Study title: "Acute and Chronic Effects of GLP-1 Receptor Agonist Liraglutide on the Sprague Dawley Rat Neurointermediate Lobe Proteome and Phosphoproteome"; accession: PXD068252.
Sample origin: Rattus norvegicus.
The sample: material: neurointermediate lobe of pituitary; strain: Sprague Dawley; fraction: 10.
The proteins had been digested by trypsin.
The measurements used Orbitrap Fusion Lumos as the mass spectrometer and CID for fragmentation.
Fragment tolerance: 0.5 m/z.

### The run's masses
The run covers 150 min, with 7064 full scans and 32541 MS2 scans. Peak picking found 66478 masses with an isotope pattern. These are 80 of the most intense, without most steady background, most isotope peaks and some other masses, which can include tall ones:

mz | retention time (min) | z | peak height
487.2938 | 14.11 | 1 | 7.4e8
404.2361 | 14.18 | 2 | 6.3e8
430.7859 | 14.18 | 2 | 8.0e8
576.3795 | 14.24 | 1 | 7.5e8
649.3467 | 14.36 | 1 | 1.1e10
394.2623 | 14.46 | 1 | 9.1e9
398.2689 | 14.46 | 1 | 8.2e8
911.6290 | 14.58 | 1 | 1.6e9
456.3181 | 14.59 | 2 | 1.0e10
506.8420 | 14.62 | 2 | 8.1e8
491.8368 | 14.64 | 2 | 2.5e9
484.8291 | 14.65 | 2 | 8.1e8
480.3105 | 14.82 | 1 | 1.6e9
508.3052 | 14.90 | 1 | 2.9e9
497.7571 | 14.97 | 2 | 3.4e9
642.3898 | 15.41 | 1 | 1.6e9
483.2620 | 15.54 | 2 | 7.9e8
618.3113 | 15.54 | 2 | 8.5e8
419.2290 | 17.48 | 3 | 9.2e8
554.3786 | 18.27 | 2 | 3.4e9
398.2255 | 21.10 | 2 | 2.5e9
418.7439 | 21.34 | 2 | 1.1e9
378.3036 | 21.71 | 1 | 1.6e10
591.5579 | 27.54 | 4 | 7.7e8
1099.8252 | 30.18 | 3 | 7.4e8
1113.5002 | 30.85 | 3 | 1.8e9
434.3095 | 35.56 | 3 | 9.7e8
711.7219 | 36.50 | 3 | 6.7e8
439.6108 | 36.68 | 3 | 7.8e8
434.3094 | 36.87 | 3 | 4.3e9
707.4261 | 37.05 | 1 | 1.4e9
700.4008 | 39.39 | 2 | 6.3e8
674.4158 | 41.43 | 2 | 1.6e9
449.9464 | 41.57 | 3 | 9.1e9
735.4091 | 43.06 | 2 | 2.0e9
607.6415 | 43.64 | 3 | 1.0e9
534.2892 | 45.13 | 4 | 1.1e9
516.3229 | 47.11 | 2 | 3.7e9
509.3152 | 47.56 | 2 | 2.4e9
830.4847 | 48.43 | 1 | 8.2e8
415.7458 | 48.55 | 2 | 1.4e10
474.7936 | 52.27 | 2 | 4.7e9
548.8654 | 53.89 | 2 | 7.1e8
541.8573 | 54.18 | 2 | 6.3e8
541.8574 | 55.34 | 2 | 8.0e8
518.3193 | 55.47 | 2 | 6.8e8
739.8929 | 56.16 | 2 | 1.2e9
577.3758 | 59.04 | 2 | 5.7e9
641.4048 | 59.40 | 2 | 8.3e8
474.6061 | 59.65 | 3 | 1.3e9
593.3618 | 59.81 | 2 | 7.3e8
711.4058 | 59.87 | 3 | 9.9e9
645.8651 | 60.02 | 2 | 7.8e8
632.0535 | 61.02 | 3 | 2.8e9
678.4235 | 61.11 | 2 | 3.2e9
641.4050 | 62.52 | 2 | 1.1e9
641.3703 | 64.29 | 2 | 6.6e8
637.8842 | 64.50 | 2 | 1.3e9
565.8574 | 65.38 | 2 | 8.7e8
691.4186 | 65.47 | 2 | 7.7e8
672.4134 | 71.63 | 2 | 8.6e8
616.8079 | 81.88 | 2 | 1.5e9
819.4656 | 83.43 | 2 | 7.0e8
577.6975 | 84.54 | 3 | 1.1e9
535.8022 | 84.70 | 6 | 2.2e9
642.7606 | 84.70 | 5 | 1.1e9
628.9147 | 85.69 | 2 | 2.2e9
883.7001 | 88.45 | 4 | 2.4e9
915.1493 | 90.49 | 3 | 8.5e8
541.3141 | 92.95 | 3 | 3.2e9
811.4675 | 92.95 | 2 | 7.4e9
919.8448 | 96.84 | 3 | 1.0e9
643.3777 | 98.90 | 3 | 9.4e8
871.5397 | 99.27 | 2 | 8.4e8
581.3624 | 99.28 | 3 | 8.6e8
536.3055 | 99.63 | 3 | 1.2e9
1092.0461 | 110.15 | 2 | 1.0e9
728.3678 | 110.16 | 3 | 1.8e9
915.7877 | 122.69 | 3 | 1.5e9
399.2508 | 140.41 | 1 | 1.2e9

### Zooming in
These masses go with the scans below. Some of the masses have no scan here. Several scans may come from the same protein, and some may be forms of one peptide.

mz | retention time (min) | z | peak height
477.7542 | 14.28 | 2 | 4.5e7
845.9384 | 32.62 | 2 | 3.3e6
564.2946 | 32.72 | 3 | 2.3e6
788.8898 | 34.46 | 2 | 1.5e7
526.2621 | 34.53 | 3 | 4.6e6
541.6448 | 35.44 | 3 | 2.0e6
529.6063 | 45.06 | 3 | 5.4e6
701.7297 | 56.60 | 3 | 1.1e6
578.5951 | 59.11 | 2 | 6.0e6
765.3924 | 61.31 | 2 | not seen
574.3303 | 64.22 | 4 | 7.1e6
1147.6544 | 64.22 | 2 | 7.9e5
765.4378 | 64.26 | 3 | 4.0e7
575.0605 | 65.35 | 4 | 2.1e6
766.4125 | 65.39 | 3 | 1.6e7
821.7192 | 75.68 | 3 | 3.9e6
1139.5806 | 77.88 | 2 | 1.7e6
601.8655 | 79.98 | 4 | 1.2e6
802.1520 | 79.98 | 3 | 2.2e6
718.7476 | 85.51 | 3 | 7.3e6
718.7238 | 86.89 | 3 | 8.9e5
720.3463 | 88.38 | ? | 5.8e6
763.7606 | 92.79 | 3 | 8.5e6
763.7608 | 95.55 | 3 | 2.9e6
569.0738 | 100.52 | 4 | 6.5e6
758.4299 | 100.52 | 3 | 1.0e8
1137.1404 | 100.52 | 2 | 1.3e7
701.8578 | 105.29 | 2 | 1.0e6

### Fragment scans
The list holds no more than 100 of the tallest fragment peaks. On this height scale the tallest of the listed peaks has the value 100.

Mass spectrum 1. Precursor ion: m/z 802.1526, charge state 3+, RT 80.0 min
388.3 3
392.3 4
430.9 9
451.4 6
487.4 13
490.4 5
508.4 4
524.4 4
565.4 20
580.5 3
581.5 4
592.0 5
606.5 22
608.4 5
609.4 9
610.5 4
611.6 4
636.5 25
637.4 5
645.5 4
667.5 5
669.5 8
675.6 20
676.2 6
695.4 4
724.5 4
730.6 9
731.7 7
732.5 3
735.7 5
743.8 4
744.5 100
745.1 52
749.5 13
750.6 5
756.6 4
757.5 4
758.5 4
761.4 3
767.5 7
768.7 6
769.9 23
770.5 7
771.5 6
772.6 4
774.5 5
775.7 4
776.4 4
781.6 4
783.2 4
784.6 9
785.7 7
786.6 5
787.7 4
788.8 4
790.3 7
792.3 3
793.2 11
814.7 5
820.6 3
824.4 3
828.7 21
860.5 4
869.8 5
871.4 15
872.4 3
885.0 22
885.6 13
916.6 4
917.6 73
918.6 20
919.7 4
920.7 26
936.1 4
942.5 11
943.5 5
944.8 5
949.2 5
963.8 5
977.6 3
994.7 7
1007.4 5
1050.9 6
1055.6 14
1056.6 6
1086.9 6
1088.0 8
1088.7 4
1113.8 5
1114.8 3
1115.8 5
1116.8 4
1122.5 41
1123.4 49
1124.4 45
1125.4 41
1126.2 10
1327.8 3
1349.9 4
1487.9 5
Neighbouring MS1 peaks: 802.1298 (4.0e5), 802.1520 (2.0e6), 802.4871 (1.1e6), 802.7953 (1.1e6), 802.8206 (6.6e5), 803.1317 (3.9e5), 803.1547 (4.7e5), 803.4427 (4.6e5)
Matched peaks: 508.4 -> y2, 565.4 -> y3, 636.5 -> y4, 749.5 -> y5, 820.6 -> y6, 917.6 -> y7, 1349.9 -> y8, 675.6 -> y8^2+, 767.5 -> y10^2+, 609.4 -> y13^3+, 963.8 -> y14^2+, 392.3 -> b1, 724.5 -> b5, 871.4 -> b6, 942.5 -> b7, 1055.6 -> b8, 1487.9 -> b9, 744.5 -> b9^2+, 793.2 -> b10^2+, 828.7 -> b11^2+, 885.0 -> b12^2+, 920.7 -> b13^2+, 949.2 -> b14^2+, 977.6 -> b15^2+, 490.4 -> y2-H2O, 637.4 -> y4 isotope, 750.6 -> y5 isotope, 872.4 -> b6 isotope, 918.6 -> y7 isotope, 943.5 -> b7 isotope, 1056.6 -> b8 isotope
Assignment: [TMTpro]-SSTSGFAIK[TMTpro]PAIAGGK[TMTpro]
Est. probability: 0.99
Lower-ranked matches: none found
Source protein: Zinc finger CCCH-type antiviral protein 1 (Zc3hav1, Q8K3Y6)

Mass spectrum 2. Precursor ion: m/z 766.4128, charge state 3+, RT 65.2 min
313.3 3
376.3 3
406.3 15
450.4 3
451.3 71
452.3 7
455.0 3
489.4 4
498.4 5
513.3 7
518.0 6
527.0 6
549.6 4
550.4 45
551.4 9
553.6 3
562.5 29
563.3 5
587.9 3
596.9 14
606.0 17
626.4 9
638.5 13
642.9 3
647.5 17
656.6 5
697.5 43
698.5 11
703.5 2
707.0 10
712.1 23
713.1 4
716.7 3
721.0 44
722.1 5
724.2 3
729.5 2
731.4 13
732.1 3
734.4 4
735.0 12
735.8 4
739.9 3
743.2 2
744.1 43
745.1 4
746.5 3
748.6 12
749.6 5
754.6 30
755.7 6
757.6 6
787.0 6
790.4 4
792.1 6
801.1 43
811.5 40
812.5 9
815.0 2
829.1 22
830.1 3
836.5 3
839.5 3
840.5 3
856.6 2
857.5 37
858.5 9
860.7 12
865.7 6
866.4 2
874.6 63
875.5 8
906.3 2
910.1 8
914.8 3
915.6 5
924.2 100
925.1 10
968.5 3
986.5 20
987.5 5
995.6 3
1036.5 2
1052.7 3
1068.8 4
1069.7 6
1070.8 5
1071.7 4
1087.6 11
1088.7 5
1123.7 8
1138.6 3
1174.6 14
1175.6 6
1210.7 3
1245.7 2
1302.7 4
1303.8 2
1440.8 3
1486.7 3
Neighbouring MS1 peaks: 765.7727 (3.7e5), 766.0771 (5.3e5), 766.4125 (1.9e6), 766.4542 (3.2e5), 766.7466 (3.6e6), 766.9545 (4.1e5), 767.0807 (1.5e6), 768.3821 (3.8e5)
Matched peaks: 451.3 -> y1, 550.4 -> y2, 697.5 -> y3, 857.5 -> y4, 986.5 -> y5, 1087.6 -> y6, 1174.6 -> y7, 1245.7 -> y8, 1302.7 -> y9, 1486.7 -> y11, 744.1 -> y11^2+, 836.5 -> y13^2+, 376.3 -> b1, 513.3 -> b2, 626.4 -> b3, 811.5 -> b5, 406.3 -> b5^2+, 995.6 -> b7, 1052.7 -> b8, 1123.7 -> b9, 562.5 -> b9^2+, 1210.7 -> b10, 606.0 -> b10^2+, 656.6 -> b11^2+, 1440.8 -> b12, 721.0 -> b12^2+, 874.6 -> b14^2+, 924.2 -> b15^2+, 839.5 -> y4-H2O, 968.5 -> y5-H2O, 735.0 -> y11-H2O^2+, 596.9 -> b10-H2O^2+, 647.5 -> b11-H2O^2+, 712.1 -> b12-H2O^2+, 801.1 -> y12^2+ or b13^2+, 452.3 -> y1 isotope, 551.4 -> y2 isotope, 698.5 -> y3 isotope, 812.5 -> b5 isotope, 858.5 -> y4 isotope, 987.5 -> y5 isotope, 1088.7 -> y6 isotope, 1175.6 -> y7 isotope, 1303.8 -> y9 isotope
Assignment: [TMTpro]-AHIANPSGASTEC[Carbamidomethyl]FVK[TMTpro]
Est. probability: 0.99
Lower-ranked matches: none found
Source protein: Filamin B (Flnb, A0A0G2JXT8)

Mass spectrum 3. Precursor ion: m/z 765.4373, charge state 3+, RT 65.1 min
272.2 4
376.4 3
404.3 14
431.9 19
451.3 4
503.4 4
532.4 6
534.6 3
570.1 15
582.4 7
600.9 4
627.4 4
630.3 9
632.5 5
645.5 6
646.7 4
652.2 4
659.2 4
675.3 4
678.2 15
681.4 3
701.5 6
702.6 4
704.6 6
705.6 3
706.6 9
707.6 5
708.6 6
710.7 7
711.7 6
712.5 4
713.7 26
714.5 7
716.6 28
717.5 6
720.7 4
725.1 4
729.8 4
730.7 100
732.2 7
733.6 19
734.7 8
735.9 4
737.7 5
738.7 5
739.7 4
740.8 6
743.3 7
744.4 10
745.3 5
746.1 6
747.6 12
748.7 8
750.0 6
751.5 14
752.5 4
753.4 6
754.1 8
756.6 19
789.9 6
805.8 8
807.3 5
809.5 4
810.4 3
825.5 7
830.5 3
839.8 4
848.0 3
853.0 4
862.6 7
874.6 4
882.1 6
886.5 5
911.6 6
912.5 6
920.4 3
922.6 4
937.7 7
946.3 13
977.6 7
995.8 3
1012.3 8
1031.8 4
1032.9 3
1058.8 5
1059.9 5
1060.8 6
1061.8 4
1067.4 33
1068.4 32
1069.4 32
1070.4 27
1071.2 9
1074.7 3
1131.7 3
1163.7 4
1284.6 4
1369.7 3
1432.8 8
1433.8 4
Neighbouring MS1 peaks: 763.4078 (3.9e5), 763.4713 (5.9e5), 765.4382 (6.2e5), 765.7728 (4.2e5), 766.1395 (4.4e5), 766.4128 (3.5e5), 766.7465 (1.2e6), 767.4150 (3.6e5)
Matched peaks: 272.2 -> y2, 704.6 -> y3, 862.6 -> y5, 977.6 -> y6, 1163.7 -> y8, 825.5 -> y13^2+, 882.1 -> y14^2+, 946.3 -> y15^2+, 404.3 -> b1, 532.4 -> b2, 645.5 -> b3, 716.6 -> b4, 874.6 -> b6, 1131.7 -> b8, 1432.8 -> b11, 627.4 -> b3-H2O, 756.6 -> b5-NH3, 751.5 -> b12-H2O^2+, 376.4 -> a1, 431.9 -> y5^2+ or y9^3+, 705.6 -> y3 isotope, 717.5 -> b4 isotope, 1433.8 -> b11 isotope
Assignment: [TMTpro]-VQLAGTQESVDSAK[TMTpro]PR
Est. probability: 0.99
Lower-ranked matches: none found
Source protein: Vasopressin-neurophysin 2-copeptin (Avp, P01186)

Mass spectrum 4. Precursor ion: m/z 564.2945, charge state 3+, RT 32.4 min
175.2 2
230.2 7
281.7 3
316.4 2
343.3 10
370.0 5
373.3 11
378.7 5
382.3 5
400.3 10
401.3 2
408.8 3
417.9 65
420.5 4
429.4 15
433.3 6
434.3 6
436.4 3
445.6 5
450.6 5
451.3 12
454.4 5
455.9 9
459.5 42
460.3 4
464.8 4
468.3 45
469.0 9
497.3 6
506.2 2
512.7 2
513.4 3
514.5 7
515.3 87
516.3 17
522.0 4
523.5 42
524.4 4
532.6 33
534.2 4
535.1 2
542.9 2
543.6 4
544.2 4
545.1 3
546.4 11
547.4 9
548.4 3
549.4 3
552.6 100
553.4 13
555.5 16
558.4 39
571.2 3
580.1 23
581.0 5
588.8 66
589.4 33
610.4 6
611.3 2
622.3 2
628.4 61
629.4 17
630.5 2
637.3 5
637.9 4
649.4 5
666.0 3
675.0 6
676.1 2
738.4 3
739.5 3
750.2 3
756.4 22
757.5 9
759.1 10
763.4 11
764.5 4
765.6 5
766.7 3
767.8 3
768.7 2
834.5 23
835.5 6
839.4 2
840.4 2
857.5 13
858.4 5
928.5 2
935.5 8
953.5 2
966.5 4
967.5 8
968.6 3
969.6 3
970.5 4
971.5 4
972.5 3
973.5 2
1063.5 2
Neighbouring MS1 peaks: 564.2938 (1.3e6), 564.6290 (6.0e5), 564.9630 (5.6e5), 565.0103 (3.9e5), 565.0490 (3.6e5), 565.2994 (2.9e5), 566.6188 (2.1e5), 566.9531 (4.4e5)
Matched peaks: 175.2 -> y1, 343.3 -> y3, 400.3 -> y4, 515.3 -> y5, 628.4 -> y6, 756.4 -> y7, 378.7 -> y7^2+, 857.5 -> y8, 429.4 -> y8^2+, 928.5 -> y9, 464.8 -> y9^2+, 649.4 -> b3, 763.4 -> b4, 834.5 -> b5, 417.9 -> b5^2+, 935.5 -> b6, 468.3 -> b6^2+, 1063.5 -> b7, 532.6 -> b7^2+, 588.8 -> b8^2+, 759.1 -> b12^2+, 497.3 -> y5-H2O, 455.9 -> y9-H2O^2+, 459.5 -> b6-H2O^2+, 523.5 -> b7-H2O^2+, 580.1 -> b8-H2O^2+, 558.4 -> precursor-H2O^3+, 401.3 -> y4 isotope, 516.3 -> y5 isotope, 757.5 -> y7 isotope, 764.5 -> b4 isotope, 835.5 -> b5 isotope, 858.4 -> y8 isotope
Assignment: [TMTpro]-EQSNATQLDGPAR
Est. probability: 0.99
Lower-ranked matches: none found
Source protein: Vasopressin-neurophysin 2-copeptin (Avp, P01186)

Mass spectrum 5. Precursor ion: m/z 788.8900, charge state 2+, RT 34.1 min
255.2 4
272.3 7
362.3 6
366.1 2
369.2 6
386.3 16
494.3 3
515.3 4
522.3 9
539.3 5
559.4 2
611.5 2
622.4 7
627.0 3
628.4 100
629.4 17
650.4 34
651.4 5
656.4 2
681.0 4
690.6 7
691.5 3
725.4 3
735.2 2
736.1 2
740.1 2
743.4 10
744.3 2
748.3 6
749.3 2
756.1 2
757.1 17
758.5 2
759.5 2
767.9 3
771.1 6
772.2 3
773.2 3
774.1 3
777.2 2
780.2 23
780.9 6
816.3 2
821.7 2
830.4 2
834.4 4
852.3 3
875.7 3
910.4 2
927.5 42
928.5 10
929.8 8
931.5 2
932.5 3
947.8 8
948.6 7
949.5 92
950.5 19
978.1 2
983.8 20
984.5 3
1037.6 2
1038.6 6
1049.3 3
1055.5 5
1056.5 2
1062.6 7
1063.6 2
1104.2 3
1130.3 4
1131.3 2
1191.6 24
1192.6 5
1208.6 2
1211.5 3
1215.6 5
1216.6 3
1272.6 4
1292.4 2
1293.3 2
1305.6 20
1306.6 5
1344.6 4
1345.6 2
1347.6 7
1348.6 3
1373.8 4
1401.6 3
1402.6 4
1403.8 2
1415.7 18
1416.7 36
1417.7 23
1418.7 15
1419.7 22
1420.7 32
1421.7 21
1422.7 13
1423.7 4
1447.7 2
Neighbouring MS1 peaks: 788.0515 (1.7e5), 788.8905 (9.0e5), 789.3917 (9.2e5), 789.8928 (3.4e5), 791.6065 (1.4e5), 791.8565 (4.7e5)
Matched peaks: 272.3 -> y2, 386.3 -> y3, 515.3 -> y4, 628.4 -> y5, 743.4 -> y6, 830.4 -> y7, 927.5 -> y8, 1055.5 -> y9, 1215.6 -> y10, 362.3 -> b1, 522.3 -> b2, 650.4 -> b3, 834.4 -> b5, 949.5 -> b6, 1062.6 -> b7, 1191.6 -> b8, 1305.6 -> b9, 1402.6 -> b10, 255.2 -> y2-NH3, 369.2 -> y3-NH3, 725.4 -> y6-H2O, 1037.6 -> y9-H2O, 1038.6 -> y9-NH3, 931.5 -> b6-H2O, 932.5 -> b6-NH3, 494.3 -> a2, 622.4 -> a3, 780.2 -> precursor-H2O^2+, 629.4 -> y5 isotope, 651.4 -> b3 isotope, 744.3 -> y6 isotope, 928.5 -> y8 isotope, 950.5 -> b6 isotope, 1056.5 -> y9 isotope, 1063.6 -> b7 isotope, 1192.6 -> b8 isotope, 1216.6 -> y10 isotope, 1306.6 -> b9 isotope, 1403.8 -> b10 isotope
Assignment: [TMTpro]-GC[Carbamidomethyl]QPSDIENPR
Est. probability: 0.99
Lower-ranked matches: none found
Source protein: a variant or close relative of Integrin beta-1 (Itgb1, P49134)

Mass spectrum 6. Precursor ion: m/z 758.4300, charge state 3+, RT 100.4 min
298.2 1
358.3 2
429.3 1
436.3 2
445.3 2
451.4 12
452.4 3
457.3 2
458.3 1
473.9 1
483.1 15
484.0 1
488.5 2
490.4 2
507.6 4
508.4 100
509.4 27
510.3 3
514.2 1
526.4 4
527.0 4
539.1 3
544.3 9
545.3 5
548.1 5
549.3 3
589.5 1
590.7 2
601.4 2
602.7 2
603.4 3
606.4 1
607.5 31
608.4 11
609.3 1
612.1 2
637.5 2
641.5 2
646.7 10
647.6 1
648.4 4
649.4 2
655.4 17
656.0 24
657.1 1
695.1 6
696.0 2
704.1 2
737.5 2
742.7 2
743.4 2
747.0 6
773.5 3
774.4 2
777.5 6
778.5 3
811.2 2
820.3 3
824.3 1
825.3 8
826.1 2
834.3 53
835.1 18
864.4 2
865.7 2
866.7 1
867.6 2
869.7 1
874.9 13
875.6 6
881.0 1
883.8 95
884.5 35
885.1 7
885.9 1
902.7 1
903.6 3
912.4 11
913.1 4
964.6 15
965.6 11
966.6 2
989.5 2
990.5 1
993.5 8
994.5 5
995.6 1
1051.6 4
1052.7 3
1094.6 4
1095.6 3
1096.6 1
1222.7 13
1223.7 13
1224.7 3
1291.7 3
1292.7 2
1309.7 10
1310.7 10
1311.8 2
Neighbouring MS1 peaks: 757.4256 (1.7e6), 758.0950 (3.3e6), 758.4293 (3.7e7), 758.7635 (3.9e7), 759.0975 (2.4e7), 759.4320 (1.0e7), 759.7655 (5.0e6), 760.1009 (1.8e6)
Matched peaks: 451.4 -> y1, 508.4 -> y2, 607.5 -> y3, 964.6 -> y6, 483.1 -> y6^2+, 1051.6 -> y7, 526.4 -> y7^2+, 549.3 -> b2, 648.4 -> b3, 777.5 -> b4, 993.5 -> b6, 1094.6 -> b7, 1222.7 -> b8, 1309.7 -> b9, 655.4 -> b9^2+, 834.3 -> b12^2+, 883.8 -> b13^2+, 912.4 -> b14^2+, 1291.7 -> b9-H2O, 452.4 -> y1 isotope, 509.4 -> y2 isotope, 608.4 -> y3 isotope, 649.4 -> b3 isotope, 778.5 -> b4 isotope, 965.6 -> y6 isotope, 994.5 -> b6 isotope, 1052.7 -> y7 isotope, 1095.6 -> b7 isotope, 1292.7 -> b9-H2O isotope, 1310.7 -> b9 isotope
Assignment: [TMTpro]-MIVESETQSPLFVGK[TMTpro]
Est. probability: 0.99
Lower-ranked matches: none found
Source protein: Alpha-1-antiproteinase (Serpina1, P17475)

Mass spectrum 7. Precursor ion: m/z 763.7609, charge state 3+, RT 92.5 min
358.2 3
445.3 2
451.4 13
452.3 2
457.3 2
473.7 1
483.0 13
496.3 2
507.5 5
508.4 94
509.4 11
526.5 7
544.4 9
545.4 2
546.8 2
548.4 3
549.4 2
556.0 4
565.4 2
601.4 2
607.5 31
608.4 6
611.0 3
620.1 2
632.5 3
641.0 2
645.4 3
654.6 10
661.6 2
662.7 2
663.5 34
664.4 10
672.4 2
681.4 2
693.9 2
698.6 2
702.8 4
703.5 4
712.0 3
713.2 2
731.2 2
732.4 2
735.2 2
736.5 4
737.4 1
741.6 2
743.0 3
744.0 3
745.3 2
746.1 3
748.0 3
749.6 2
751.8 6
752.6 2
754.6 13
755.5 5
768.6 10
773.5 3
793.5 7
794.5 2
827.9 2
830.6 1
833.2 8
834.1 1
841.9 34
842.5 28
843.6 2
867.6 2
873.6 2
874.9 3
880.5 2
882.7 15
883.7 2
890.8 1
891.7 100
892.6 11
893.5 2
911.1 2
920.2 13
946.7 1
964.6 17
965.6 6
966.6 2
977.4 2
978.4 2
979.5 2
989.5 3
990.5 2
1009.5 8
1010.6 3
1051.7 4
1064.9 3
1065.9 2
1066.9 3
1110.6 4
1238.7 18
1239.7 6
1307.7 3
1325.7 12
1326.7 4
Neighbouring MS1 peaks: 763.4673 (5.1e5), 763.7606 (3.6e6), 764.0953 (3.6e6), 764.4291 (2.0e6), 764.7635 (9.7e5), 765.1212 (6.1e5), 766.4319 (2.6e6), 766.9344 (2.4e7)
Against scan 6, this peptide measures about 15.99 Da heavier. Recurring here: scan 6's y1, y2, y3, y6, y6^2+, y7 and y7^2+. Shifted by that mass: scan 6's b2 to 565.4, b4 to 793.5, b6 to 1009.5, b7 to 1110.6, b8 to 1238.7.
Matched peaks: 451.4 -> y1, 508.4 -> y2, 607.5 -> y3, 754.6 -> y4, 964.6 -> y6, 483.0 -> y6^2+, 1051.7 -> y7, 526.5 -> y7^2+, 565.4 -> b2, 793.5 -> b4, 880.5 -> b5, 1009.5 -> b6, 1110.6 -> b7, 556.0 -> b7^2+, 1238.7 -> b8, 1325.7 -> b9, 663.5 -> b9^2+, 712.0 -> b10^2+, 768.6 -> b11^2+, 841.9 -> b12^2+, 891.7 -> b13^2+, 920.2 -> b14^2+, 736.5 -> y4-H2O, 1307.7 -> b9-H2O, 654.6 -> b9-H2O^2+, 833.2 -> b12-H2O^2+, 882.7 -> b13-H2O^2+, 509.4 -> y2 isotope, 608.4 -> y3 isotope, 737.4 -> y4-H2O isotope, 755.5 -> y4 isotope, 794.5 -> b4 isotope, 965.6 -> y6 isotope, 1010.6 -> b6 isotope, 1239.7 -> b8 isotope, 1326.7 -> b9 isotope
Assignment: [TMTpro]-M[Oxidation]IVESETQSPLFVGK[TMTpro]
Est. probability: 0.99
Lower-ranked matches: none found
Source protein: Alpha-1-antiproteinase (Serpina1, P17475)

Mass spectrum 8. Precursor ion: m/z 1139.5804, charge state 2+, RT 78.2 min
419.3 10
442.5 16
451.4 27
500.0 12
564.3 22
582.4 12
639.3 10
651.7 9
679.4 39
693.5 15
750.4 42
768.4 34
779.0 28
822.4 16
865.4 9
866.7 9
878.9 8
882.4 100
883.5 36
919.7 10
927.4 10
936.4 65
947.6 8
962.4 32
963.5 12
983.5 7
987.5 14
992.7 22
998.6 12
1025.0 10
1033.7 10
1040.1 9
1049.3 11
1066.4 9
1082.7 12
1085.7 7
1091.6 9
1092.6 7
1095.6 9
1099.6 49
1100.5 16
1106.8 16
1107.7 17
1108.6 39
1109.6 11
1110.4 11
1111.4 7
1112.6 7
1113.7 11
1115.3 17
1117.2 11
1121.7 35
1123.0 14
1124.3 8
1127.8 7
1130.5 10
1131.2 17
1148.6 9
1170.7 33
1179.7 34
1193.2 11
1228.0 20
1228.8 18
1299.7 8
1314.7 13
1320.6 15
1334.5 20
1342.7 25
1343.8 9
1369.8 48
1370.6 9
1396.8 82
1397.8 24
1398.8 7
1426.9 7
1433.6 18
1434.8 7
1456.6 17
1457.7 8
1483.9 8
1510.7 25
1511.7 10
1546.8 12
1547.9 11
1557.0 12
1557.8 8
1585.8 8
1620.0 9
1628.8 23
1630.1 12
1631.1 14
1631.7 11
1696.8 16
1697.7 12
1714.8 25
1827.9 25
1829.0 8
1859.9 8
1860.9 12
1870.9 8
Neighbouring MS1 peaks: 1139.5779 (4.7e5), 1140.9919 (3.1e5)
Matched peaks: 451.4 -> y1, 693.5 -> y3, 822.4 -> y4, 936.4 -> y5, 1099.6 -> y6, 1170.7 -> y7, 1299.7 -> y8, 1396.8 -> y9, 1510.7 -> y10, 1696.8 -> y12, 1859.9 -> y13, 419.3 -> b1, 582.4 -> b2, 639.3 -> b3, 768.4 -> b4, 882.4 -> b5, 1108.6 -> b7, 1179.7 -> b8, 1342.7 -> b9, 1456.6 -> b10, 1585.8 -> b11, 1714.8 -> b12, 1827.9 -> b13, 1082.7 -> y6-NH3, 750.4 -> b4-H2O, 865.4 -> b5-NH3, 962.4 -> b6-NH3, 1091.6 -> b7-NH3, 564.3 -> y2 or b2-H2O, 1130.5 -> precursor-H2O^2+, 883.5 -> b5 isotope, 963.5 -> b6-NH3 isotope, 1092.6 -> b7-NH3 isotope, 1100.5 -> y6 isotope, 1109.6 -> b7 isotope, 1343.8 -> b9 isotope, 1397.8 -> y9 isotope, 1457.7 -> b10 isotope, 1511.7 -> y10 isotope, 1697.7 -> y12 isotope, 1829.0 -> b13 isotope
Assignment: [TMTpro]-NYGENPEAYNEELK[TMTpro]
Est. probability: 0.99
Lower-ranked matches: none found
Source protein: Tyrosine-protein phosphatase non-receptor type 23 (Ptpn23, F1M951)

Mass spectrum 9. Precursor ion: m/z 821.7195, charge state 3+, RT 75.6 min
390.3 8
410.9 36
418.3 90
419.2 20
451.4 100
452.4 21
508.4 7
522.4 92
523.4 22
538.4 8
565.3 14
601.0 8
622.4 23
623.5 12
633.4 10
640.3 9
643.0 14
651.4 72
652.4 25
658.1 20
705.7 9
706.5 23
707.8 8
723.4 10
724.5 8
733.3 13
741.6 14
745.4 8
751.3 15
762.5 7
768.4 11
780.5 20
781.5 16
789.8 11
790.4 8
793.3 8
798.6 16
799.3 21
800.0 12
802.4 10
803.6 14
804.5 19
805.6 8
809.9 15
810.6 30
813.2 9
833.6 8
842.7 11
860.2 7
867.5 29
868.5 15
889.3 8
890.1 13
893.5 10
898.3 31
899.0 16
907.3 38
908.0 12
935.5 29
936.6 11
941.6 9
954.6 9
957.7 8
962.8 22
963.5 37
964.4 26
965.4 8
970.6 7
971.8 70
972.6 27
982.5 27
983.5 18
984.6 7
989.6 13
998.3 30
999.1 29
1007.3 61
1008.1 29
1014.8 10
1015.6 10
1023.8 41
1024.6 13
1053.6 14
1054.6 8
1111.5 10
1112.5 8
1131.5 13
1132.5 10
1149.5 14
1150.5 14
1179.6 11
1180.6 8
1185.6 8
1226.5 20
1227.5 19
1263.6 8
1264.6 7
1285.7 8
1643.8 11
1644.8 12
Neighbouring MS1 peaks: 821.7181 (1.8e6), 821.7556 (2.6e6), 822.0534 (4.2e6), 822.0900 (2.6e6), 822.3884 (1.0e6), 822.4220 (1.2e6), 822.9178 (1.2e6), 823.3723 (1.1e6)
Matched peaks: 451.4 -> y1, 522.4 -> y2, 651.4 -> y3, 780.5 -> y4, 867.5 -> y5, 982.5 -> y6, 1053.6 -> y7, 601.0 -> y8^2+, 658.1 -> y9^2+, 860.2 -> y13^2+, 745.4 -> b6, 963.5 -> b8, 1149.5 -> b10, 1263.6 -> b11, 741.6 -> b13^2+, 842.7 -> b15^2+, 907.3 -> b16^2+, 971.8 -> b17^2+, 1007.3 -> b18^2+, 633.4 -> y3-H2O, 762.5 -> y4-H2O, 1131.5 -> b10-H2O, 789.8 -> b14-H2O^2+, 799.3 -> b7-NH3 or b14^2+, 452.4 -> y1 isotope, 523.4 -> y2 isotope, 652.4 -> y3 isotope, 868.5 -> y5 isotope, 964.4 -> b8 isotope, 983.5 -> y6 isotope, 1054.6 -> y7 isotope, 1132.5 -> b10-H2O isotope, 1264.6 -> b11 isotope
Assignment: NNYHSEAFSVNFADSEEAK[TMTpro]
Est. probability: 0.99
Lower-ranked matches: none found
Source protein: Alpha-1-antiproteinase (Serpina1, P17475)

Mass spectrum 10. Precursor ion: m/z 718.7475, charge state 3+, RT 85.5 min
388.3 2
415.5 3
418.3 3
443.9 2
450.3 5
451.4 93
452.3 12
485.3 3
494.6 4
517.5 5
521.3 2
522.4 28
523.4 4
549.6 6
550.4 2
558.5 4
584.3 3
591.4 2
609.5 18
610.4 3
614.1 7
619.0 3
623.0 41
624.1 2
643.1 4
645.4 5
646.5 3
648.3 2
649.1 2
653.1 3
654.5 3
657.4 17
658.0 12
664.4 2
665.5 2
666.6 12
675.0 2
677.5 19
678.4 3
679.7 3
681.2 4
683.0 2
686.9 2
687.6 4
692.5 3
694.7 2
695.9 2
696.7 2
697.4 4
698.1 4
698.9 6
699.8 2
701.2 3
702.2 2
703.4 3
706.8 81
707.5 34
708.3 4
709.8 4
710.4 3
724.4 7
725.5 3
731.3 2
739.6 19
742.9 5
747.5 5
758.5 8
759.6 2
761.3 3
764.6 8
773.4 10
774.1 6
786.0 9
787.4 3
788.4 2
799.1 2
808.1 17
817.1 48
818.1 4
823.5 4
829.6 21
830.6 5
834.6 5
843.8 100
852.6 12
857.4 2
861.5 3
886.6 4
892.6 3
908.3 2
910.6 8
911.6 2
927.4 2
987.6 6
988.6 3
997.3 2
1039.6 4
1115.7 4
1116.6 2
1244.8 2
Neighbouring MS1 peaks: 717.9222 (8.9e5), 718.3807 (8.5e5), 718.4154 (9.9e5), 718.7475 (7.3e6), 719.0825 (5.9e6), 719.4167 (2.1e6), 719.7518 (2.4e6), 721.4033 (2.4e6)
Matched peaks: 451.4 -> y1, 522.4 -> y2, 609.5 -> y3, 724.4 -> y4, 823.5 -> y5, 910.6 -> y6, 1039.6 -> y7, 584.3 -> y8^2+, 698.9 -> y11^2+, 418.3 -> b1, 517.5 -> b2, 645.4 -> b3, 758.5 -> b4, 829.6 -> b5, 886.6 -> b6, 987.6 -> b7, 1115.7 -> b8, 1244.8 -> b9, 623.0 -> b9^2+, 666.6 -> b10^2+, 773.4 -> b12^2+, 817.1 -> b13^2+, 852.6 -> b14^2+, 892.6 -> y6-H2O, 657.4 -> b10-H2O^2+, 706.8 -> b11-H2O^2+, 808.1 -> b13-H2O^2+, 843.8 -> b14-H2O^2+, 452.3 -> y1 isotope, 523.4 -> y2 isotope, 610.4 -> y3 isotope, 646.5 -> b3 isotope, 725.5 -> y4 isotope, 759.6 -> b4 isotope, 830.6 -> b5 isotope, 911.6 -> y6 isotope, 988.6 -> b7 isotope, 1116.6 -> b8 isotope
Assignment: [TMTpro]-LVQLAGTQESVDSAK[TMTpro]
Est. probability: 0.99
Lower-ranked matches: none found
Source protein: Vasopressin-neurophysin 2-copeptin (Avp, P01186)

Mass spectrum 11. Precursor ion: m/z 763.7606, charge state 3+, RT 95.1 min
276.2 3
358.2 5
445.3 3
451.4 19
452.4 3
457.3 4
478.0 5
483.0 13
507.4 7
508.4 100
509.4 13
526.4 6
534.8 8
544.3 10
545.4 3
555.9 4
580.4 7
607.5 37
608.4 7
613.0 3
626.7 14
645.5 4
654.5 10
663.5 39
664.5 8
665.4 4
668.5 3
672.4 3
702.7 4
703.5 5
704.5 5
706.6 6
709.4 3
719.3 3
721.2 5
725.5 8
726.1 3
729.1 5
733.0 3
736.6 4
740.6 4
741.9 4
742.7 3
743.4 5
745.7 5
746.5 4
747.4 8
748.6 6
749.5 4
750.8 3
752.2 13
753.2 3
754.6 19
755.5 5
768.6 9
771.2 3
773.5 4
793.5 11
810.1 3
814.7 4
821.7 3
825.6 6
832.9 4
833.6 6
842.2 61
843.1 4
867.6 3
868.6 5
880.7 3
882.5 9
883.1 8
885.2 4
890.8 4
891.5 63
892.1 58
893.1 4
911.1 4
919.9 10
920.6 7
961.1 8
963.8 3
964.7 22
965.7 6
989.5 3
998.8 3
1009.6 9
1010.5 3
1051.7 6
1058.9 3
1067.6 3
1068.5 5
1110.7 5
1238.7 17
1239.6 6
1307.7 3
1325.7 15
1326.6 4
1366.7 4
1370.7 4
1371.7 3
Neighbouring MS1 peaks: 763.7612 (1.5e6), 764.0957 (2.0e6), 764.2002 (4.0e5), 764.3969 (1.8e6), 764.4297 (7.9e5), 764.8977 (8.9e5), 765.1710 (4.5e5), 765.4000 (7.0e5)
The same precursor as scan 7, but 3 min later. Recurring here: that scan's y1, y2, y3, y4, y6, y6^2+, y7 and y7^2+.
Matched peaks: 451.4 -> y1, 508.4 -> y2, 607.5 -> y3, 754.6 -> y4, 867.6 -> y5, 964.7 -> y6, 483.0 -> y6^2+, 1051.7 -> y7, 526.4 -> y7^2+, 793.5 -> b4, 880.7 -> b5, 1009.6 -> b6, 1110.7 -> b7, 1238.7 -> b8, 1325.7 -> b9, 663.5 -> b9^2+, 768.6 -> b11^2+, 842.2 -> b12^2+, 891.5 -> b13^2+, 1307.7 -> b9-H2O, 654.5 -> b9-H2O^2+, 882.5 -> b13-H2O^2+, 919.9 -> y14^2+ or b14^2+, 509.4 -> y2 isotope, 608.4 -> y3 isotope, 755.5 -> y4 isotope, 965.7 -> y6 isotope, 1010.5 -> b6 isotope, 1239.6 -> b8 isotope, 1326.6 -> b9 isotope
Assignment: [TMTpro]-M[Oxidation]IVESETQSPLFVGK[TMTpro]
Est. probability: 0.99
Lower-ranked matches: none found
Source protein: Alpha-1-antiproteinase (Serpina1, P17475)

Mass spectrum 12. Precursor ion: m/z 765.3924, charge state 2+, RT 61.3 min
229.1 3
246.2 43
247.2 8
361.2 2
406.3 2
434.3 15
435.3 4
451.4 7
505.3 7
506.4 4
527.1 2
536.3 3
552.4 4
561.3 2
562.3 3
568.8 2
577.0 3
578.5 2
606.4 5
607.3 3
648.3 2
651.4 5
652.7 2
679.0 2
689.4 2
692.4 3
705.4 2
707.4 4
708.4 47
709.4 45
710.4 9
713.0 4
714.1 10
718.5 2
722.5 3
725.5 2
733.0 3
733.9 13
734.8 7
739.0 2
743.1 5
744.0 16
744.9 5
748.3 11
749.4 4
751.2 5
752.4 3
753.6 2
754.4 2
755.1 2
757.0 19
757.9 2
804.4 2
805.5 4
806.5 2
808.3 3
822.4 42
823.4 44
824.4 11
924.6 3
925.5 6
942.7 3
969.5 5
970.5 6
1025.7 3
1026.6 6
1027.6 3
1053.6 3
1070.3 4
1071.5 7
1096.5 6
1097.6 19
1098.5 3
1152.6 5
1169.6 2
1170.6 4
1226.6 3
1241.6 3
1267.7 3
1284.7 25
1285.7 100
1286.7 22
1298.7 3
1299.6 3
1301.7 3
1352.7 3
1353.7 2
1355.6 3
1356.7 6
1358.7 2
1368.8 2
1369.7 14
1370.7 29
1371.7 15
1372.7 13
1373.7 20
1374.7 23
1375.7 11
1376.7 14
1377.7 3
Matched peaks: 246.2 -> y2, 361.2 -> y3, 561.3 -> y5, 708.4 -> y6, 823.4 -> y7, 924.6 -> y8, 1096.5 -> y10, 434.3 -> b1, 505.3 -> b2, 606.4 -> b3, 707.4 -> b4, 822.4 -> b5, 969.5 -> b6, 1169.6 -> b8, 1284.7 -> b9, 1355.6 -> b10, 229.1 -> y2-NH3, 689.4 -> b4-H2O, 804.4 -> b5-H2O, 406.3 -> a1, 578.5 -> a3, 435.3 -> b1 isotope, 824.4 -> y7 isotope
Assignment: [TMTpro]-EATTDFTVDAR
Est. probability: 0.99
Lower-ranked matches: none found
Source protein: Filamin B (Flnb, A0A0G2JXT8)

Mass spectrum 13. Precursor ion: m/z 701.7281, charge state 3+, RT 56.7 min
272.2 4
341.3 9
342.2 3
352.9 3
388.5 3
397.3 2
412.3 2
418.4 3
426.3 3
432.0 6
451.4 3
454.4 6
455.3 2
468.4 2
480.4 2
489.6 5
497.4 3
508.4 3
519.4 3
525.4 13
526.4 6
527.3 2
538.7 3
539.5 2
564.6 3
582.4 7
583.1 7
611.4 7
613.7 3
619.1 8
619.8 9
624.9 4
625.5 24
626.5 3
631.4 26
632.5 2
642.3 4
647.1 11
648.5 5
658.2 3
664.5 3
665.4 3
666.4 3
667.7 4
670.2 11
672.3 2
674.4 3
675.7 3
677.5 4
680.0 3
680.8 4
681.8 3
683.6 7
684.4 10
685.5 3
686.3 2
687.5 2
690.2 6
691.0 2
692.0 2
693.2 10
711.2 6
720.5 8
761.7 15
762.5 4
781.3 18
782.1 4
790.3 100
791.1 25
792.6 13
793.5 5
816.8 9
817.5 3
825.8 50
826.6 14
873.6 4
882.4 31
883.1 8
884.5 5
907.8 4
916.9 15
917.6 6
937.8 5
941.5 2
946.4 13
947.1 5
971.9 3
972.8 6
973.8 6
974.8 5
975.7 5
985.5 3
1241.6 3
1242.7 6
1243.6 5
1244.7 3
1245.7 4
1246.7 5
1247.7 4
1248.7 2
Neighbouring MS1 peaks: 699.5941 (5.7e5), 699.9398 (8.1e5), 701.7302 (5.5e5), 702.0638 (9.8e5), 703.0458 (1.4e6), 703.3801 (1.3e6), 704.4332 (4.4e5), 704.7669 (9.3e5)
Compared with scan 3, this peptide measures about 191.13 Da lighter. The peaks in common include that scan's y2, y13^2+, y14^2+ and y15^2+. Moved by the same mass: that scan's b2 to 341.3 (b3 here), b3 to 454.4 (b4 here), b4 to 525.4 (b5 here), b6 to 683.6 (b7 here), b11 to 1241.6 (b12 here).
Matched peaks: 272.2 -> y2, 647.1 -> y9^2+, 761.7 -> y11^2+, 790.3 -> y12^2+, 825.8 -> y13^2+, 882.4 -> y14^2+, 946.4 -> y15^2+, 631.4 -> y15^3+, 341.3 -> b3, 454.4 -> b4, 525.4 -> b5, 683.6 -> b7, 1241.6 -> b12, 916.9 -> b15^2+, 455.3 -> b4 isotope, 526.4 -> b5 isotope
Assignment: LVQLAGTQESVDSAK[TMTpro]PR
Est. probability: 0.99
Lower-ranked matches: none found
Source protein: Vasopressin-neurophysin 2-copeptin (Avp, P01186)

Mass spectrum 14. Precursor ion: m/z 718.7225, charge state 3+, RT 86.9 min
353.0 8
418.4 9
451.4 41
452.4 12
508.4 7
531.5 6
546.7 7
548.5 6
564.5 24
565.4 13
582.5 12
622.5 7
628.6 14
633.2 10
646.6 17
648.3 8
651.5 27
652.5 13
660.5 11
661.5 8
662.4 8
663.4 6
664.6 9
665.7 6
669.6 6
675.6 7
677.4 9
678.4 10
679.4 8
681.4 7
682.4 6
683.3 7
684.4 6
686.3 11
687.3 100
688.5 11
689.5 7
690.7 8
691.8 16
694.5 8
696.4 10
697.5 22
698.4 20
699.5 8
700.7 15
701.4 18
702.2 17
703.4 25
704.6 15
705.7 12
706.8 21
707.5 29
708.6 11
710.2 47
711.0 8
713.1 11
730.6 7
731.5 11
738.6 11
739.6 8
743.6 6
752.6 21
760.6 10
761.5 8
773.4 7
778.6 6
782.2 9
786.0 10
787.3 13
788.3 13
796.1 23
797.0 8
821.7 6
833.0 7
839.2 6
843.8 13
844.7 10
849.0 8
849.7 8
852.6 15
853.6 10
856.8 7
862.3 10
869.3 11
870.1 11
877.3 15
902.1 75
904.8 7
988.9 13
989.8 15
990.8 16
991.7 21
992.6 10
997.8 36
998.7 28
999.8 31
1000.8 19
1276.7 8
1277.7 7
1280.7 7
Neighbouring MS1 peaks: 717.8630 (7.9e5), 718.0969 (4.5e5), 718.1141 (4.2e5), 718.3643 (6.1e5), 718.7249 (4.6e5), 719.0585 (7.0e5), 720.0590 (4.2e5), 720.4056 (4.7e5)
Matched peaks: 451.4 -> y1, 564.5 -> y2, 651.5 -> y3, 582.5 -> y7^2+, 869.3 -> y12^2+, 418.4 -> b1, 531.5 -> b2, 660.5 -> b3, 731.5 -> b4, 991.7 -> b6, 752.6 -> b10^2+, 796.1 -> b11^2+, 852.6 -> b12^2+, 452.4 -> y1 isotope, 652.5 -> y3 isotope, 992.6 -> b6 isotope
Assignment: [TMTpro]-LLEAMETC[Carbamidomethyl]NHSLK[TMTpro]
Est. probability: 0.99
Lower-ranked matches: none found
Source protein: 5'-3' exoribonuclease 1 (Xrn1, D4ABN8)

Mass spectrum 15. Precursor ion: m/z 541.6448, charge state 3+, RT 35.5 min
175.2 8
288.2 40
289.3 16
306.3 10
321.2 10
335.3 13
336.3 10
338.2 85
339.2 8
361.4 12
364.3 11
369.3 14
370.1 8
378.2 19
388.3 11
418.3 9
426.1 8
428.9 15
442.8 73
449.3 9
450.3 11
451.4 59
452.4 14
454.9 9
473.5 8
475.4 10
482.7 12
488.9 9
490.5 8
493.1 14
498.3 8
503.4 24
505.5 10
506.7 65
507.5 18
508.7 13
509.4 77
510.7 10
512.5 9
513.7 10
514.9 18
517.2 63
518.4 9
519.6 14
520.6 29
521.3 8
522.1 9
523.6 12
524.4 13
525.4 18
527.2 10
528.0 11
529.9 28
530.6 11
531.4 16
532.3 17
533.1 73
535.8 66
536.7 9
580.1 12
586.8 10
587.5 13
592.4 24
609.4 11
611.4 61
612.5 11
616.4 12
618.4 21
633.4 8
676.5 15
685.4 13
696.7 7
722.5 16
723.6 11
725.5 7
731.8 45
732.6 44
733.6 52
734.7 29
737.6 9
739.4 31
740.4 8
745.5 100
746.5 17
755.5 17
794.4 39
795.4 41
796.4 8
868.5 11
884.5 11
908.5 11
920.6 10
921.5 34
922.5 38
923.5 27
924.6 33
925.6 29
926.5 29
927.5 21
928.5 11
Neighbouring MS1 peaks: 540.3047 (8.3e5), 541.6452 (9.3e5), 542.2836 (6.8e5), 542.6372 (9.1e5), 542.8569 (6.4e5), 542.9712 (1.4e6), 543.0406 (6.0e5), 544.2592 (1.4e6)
Matched peaks: 451.4 -> y1, 611.4 -> y2, 739.4 -> y3, 868.5 -> y4, 418.3 -> b1, 531.4 -> b2, 618.4 -> b3, 755.5 -> b4, 884.5 -> b5, 442.8 -> b5^2+, 506.7 -> b6^2+, 503.4 -> y5^2+ or a2, 535.8 -> precursor-H2O^3+, 452.4 -> y1 isotope, 612.5 -> y2 isotope, 740.4 -> y3 isotope
Assignment: [TMTpro]-IISHEQC[Carbamidomethyl]K[TMTpro]
Est. probability: 0.99
Lower-ranked matches: none found
Source protein: Urokinase-type plasminogen activator (Plau, P29598)

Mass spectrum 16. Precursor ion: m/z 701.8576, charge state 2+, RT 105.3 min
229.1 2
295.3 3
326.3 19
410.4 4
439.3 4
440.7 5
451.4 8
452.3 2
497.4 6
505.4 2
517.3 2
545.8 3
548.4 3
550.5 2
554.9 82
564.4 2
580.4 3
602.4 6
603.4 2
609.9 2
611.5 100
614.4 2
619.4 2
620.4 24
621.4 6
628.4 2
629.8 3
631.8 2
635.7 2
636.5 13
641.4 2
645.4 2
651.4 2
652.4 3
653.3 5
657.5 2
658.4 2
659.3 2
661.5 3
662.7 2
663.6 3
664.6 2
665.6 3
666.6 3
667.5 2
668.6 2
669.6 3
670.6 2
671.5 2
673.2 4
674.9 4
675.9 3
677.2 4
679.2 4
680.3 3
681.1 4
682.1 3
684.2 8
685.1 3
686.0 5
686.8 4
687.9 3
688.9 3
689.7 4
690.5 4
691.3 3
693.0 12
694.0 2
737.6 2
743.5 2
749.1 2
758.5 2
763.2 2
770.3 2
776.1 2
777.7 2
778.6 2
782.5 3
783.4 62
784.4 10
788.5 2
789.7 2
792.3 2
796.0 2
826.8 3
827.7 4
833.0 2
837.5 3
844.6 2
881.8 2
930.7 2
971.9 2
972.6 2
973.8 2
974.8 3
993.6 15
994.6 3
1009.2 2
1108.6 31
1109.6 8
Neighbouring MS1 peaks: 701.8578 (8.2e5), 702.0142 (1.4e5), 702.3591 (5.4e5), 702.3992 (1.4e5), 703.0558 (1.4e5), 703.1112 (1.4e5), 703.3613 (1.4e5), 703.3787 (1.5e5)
Matched peaks: 295.3 -> y2, 410.4 -> y3, 783.4 -> y6, 993.6 -> b6, 1108.6 -> b7, 620.4 -> b3 or y5, 693.0 -> precursor-H2O^2+, 784.4 -> y6 isotope, 994.6 -> b6 isotope, 1109.6 -> b7 isotope
Assignment: [TMTpro]-AEDYPIDLY
Est. probability: 0.95
Lower-ranked matches: none found
Source protein: Integrin beta-1 (Itgb1, P49134)

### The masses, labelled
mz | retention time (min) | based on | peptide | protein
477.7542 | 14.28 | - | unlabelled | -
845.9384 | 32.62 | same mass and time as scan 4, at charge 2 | [TMTpro]-EQSNATQLDGPAR | Avp
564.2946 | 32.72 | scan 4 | [TMTpro]-EQSNATQLDGPAR | Avp
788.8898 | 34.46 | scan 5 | [TMTpro]-GC[Carbamidomethyl]QPSDIENPR | a variant or close relative of Itgb1
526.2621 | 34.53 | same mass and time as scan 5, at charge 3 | [TMTpro]-GC[Carbamidomethyl]QPSDIENPR | a variant or close relative of Itgb1
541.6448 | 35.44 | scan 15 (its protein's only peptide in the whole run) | [TMTpro]-IISHEQC[Carbamidomethyl]K[TMTpro] | Plau (rests on one peptide)
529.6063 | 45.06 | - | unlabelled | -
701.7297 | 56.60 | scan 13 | LVQLAGTQESVDSAK[TMTpro]PR | Avp
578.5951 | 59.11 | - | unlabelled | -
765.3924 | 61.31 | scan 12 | [TMTpro]-EATTDFTVDAR | Flnb
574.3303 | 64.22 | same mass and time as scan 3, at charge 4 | [TMTpro]-VQLAGTQESVDSAK[TMTpro]PR | Avp
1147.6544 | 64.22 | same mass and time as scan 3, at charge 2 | [TMTpro]-VQLAGTQESVDSAK[TMTpro]PR | Avp
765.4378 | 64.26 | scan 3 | [TMTpro]-VQLAGTQESVDSAK[TMTpro]PR | Avp
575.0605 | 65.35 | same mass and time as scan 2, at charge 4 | [TMTpro]-AHIANPSGASTEC[Carbamidomethyl]FVK[TMTpro] | Flnb
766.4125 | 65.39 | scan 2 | [TMTpro]-AHIANPSGASTEC[Carbamidomethyl]FVK[TMTpro] | Flnb
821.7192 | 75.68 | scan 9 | NNYHSEAFSVNFADSEEAK[TMTpro] | Serpina1
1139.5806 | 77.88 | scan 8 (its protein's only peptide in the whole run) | [TMTpro]-NYGENPEAYNEELK[TMTpro] | Ptpn23 (rests on one peptide)
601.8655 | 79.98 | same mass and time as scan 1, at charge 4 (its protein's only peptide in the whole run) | [TMTpro]-SSTSGFAIK[TMTpro]PAIAGGK[TMTpro] | Zc3hav1 (rests on one peptide)
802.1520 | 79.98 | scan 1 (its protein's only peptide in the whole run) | [TMTpro]-SSTSGFAIK[TMTpro]PAIAGGK[TMTpro] | Zc3hav1 (rests on one peptide)
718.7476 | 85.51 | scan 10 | [TMTpro]-LVQLAGTQESVDSAK[TMTpro] | Avp
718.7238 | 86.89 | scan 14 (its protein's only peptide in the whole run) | [TMTpro]-LLEAMETC[Carbamidomethyl]NHSLK[TMTpro] | Xrn1 (rests on one peptide)
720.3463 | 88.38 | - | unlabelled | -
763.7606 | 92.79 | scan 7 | [TMTpro]-M[Oxidation]IVESETQSPLFVGK[TMTpro] | Serpina1
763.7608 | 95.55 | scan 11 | [TMTpro]-M[Oxidation]IVESETQSPLFVGK[TMTpro] | Serpina1
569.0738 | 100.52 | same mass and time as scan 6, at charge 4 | [TMTpro]-MIVESETQSPLFVGK[TMTpro] | Serpina1
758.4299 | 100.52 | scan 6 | [TMTpro]-MIVESETQSPLFVGK[TMTpro] | Serpina1
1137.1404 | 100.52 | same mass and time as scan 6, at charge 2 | [TMTpro]-MIVESETQSPLFVGK[TMTpro] | Serpina1
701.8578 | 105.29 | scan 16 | [TMTpro]-AEDYPIDLY | Itgb1

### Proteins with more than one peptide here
- Scans 2 and 12: 2 peptides of Filamin B (Flnb, A0A0G2JXT8). These scans cover residues 1246-1256 and 1268-1283 of its 2602 residues.
- Scans 3, 4, 10 and 13: 4 peptides of Vasopressin-neurophysin 2-copeptin (Avp, P01186). These scans cover residues 132-144 and 150-166 of its 168 residues.
- Scans 5 and 16: 2 peptides of Integrin beta-1 (Itgb1, P49134) or of its close relatives.
- Scans 6, 7, 9 and 11: 2 peptides of Alpha-1-antiproteinase (Serpina1, P17475). These scans cover residues 154-172 and 391-405 of its 411 residues.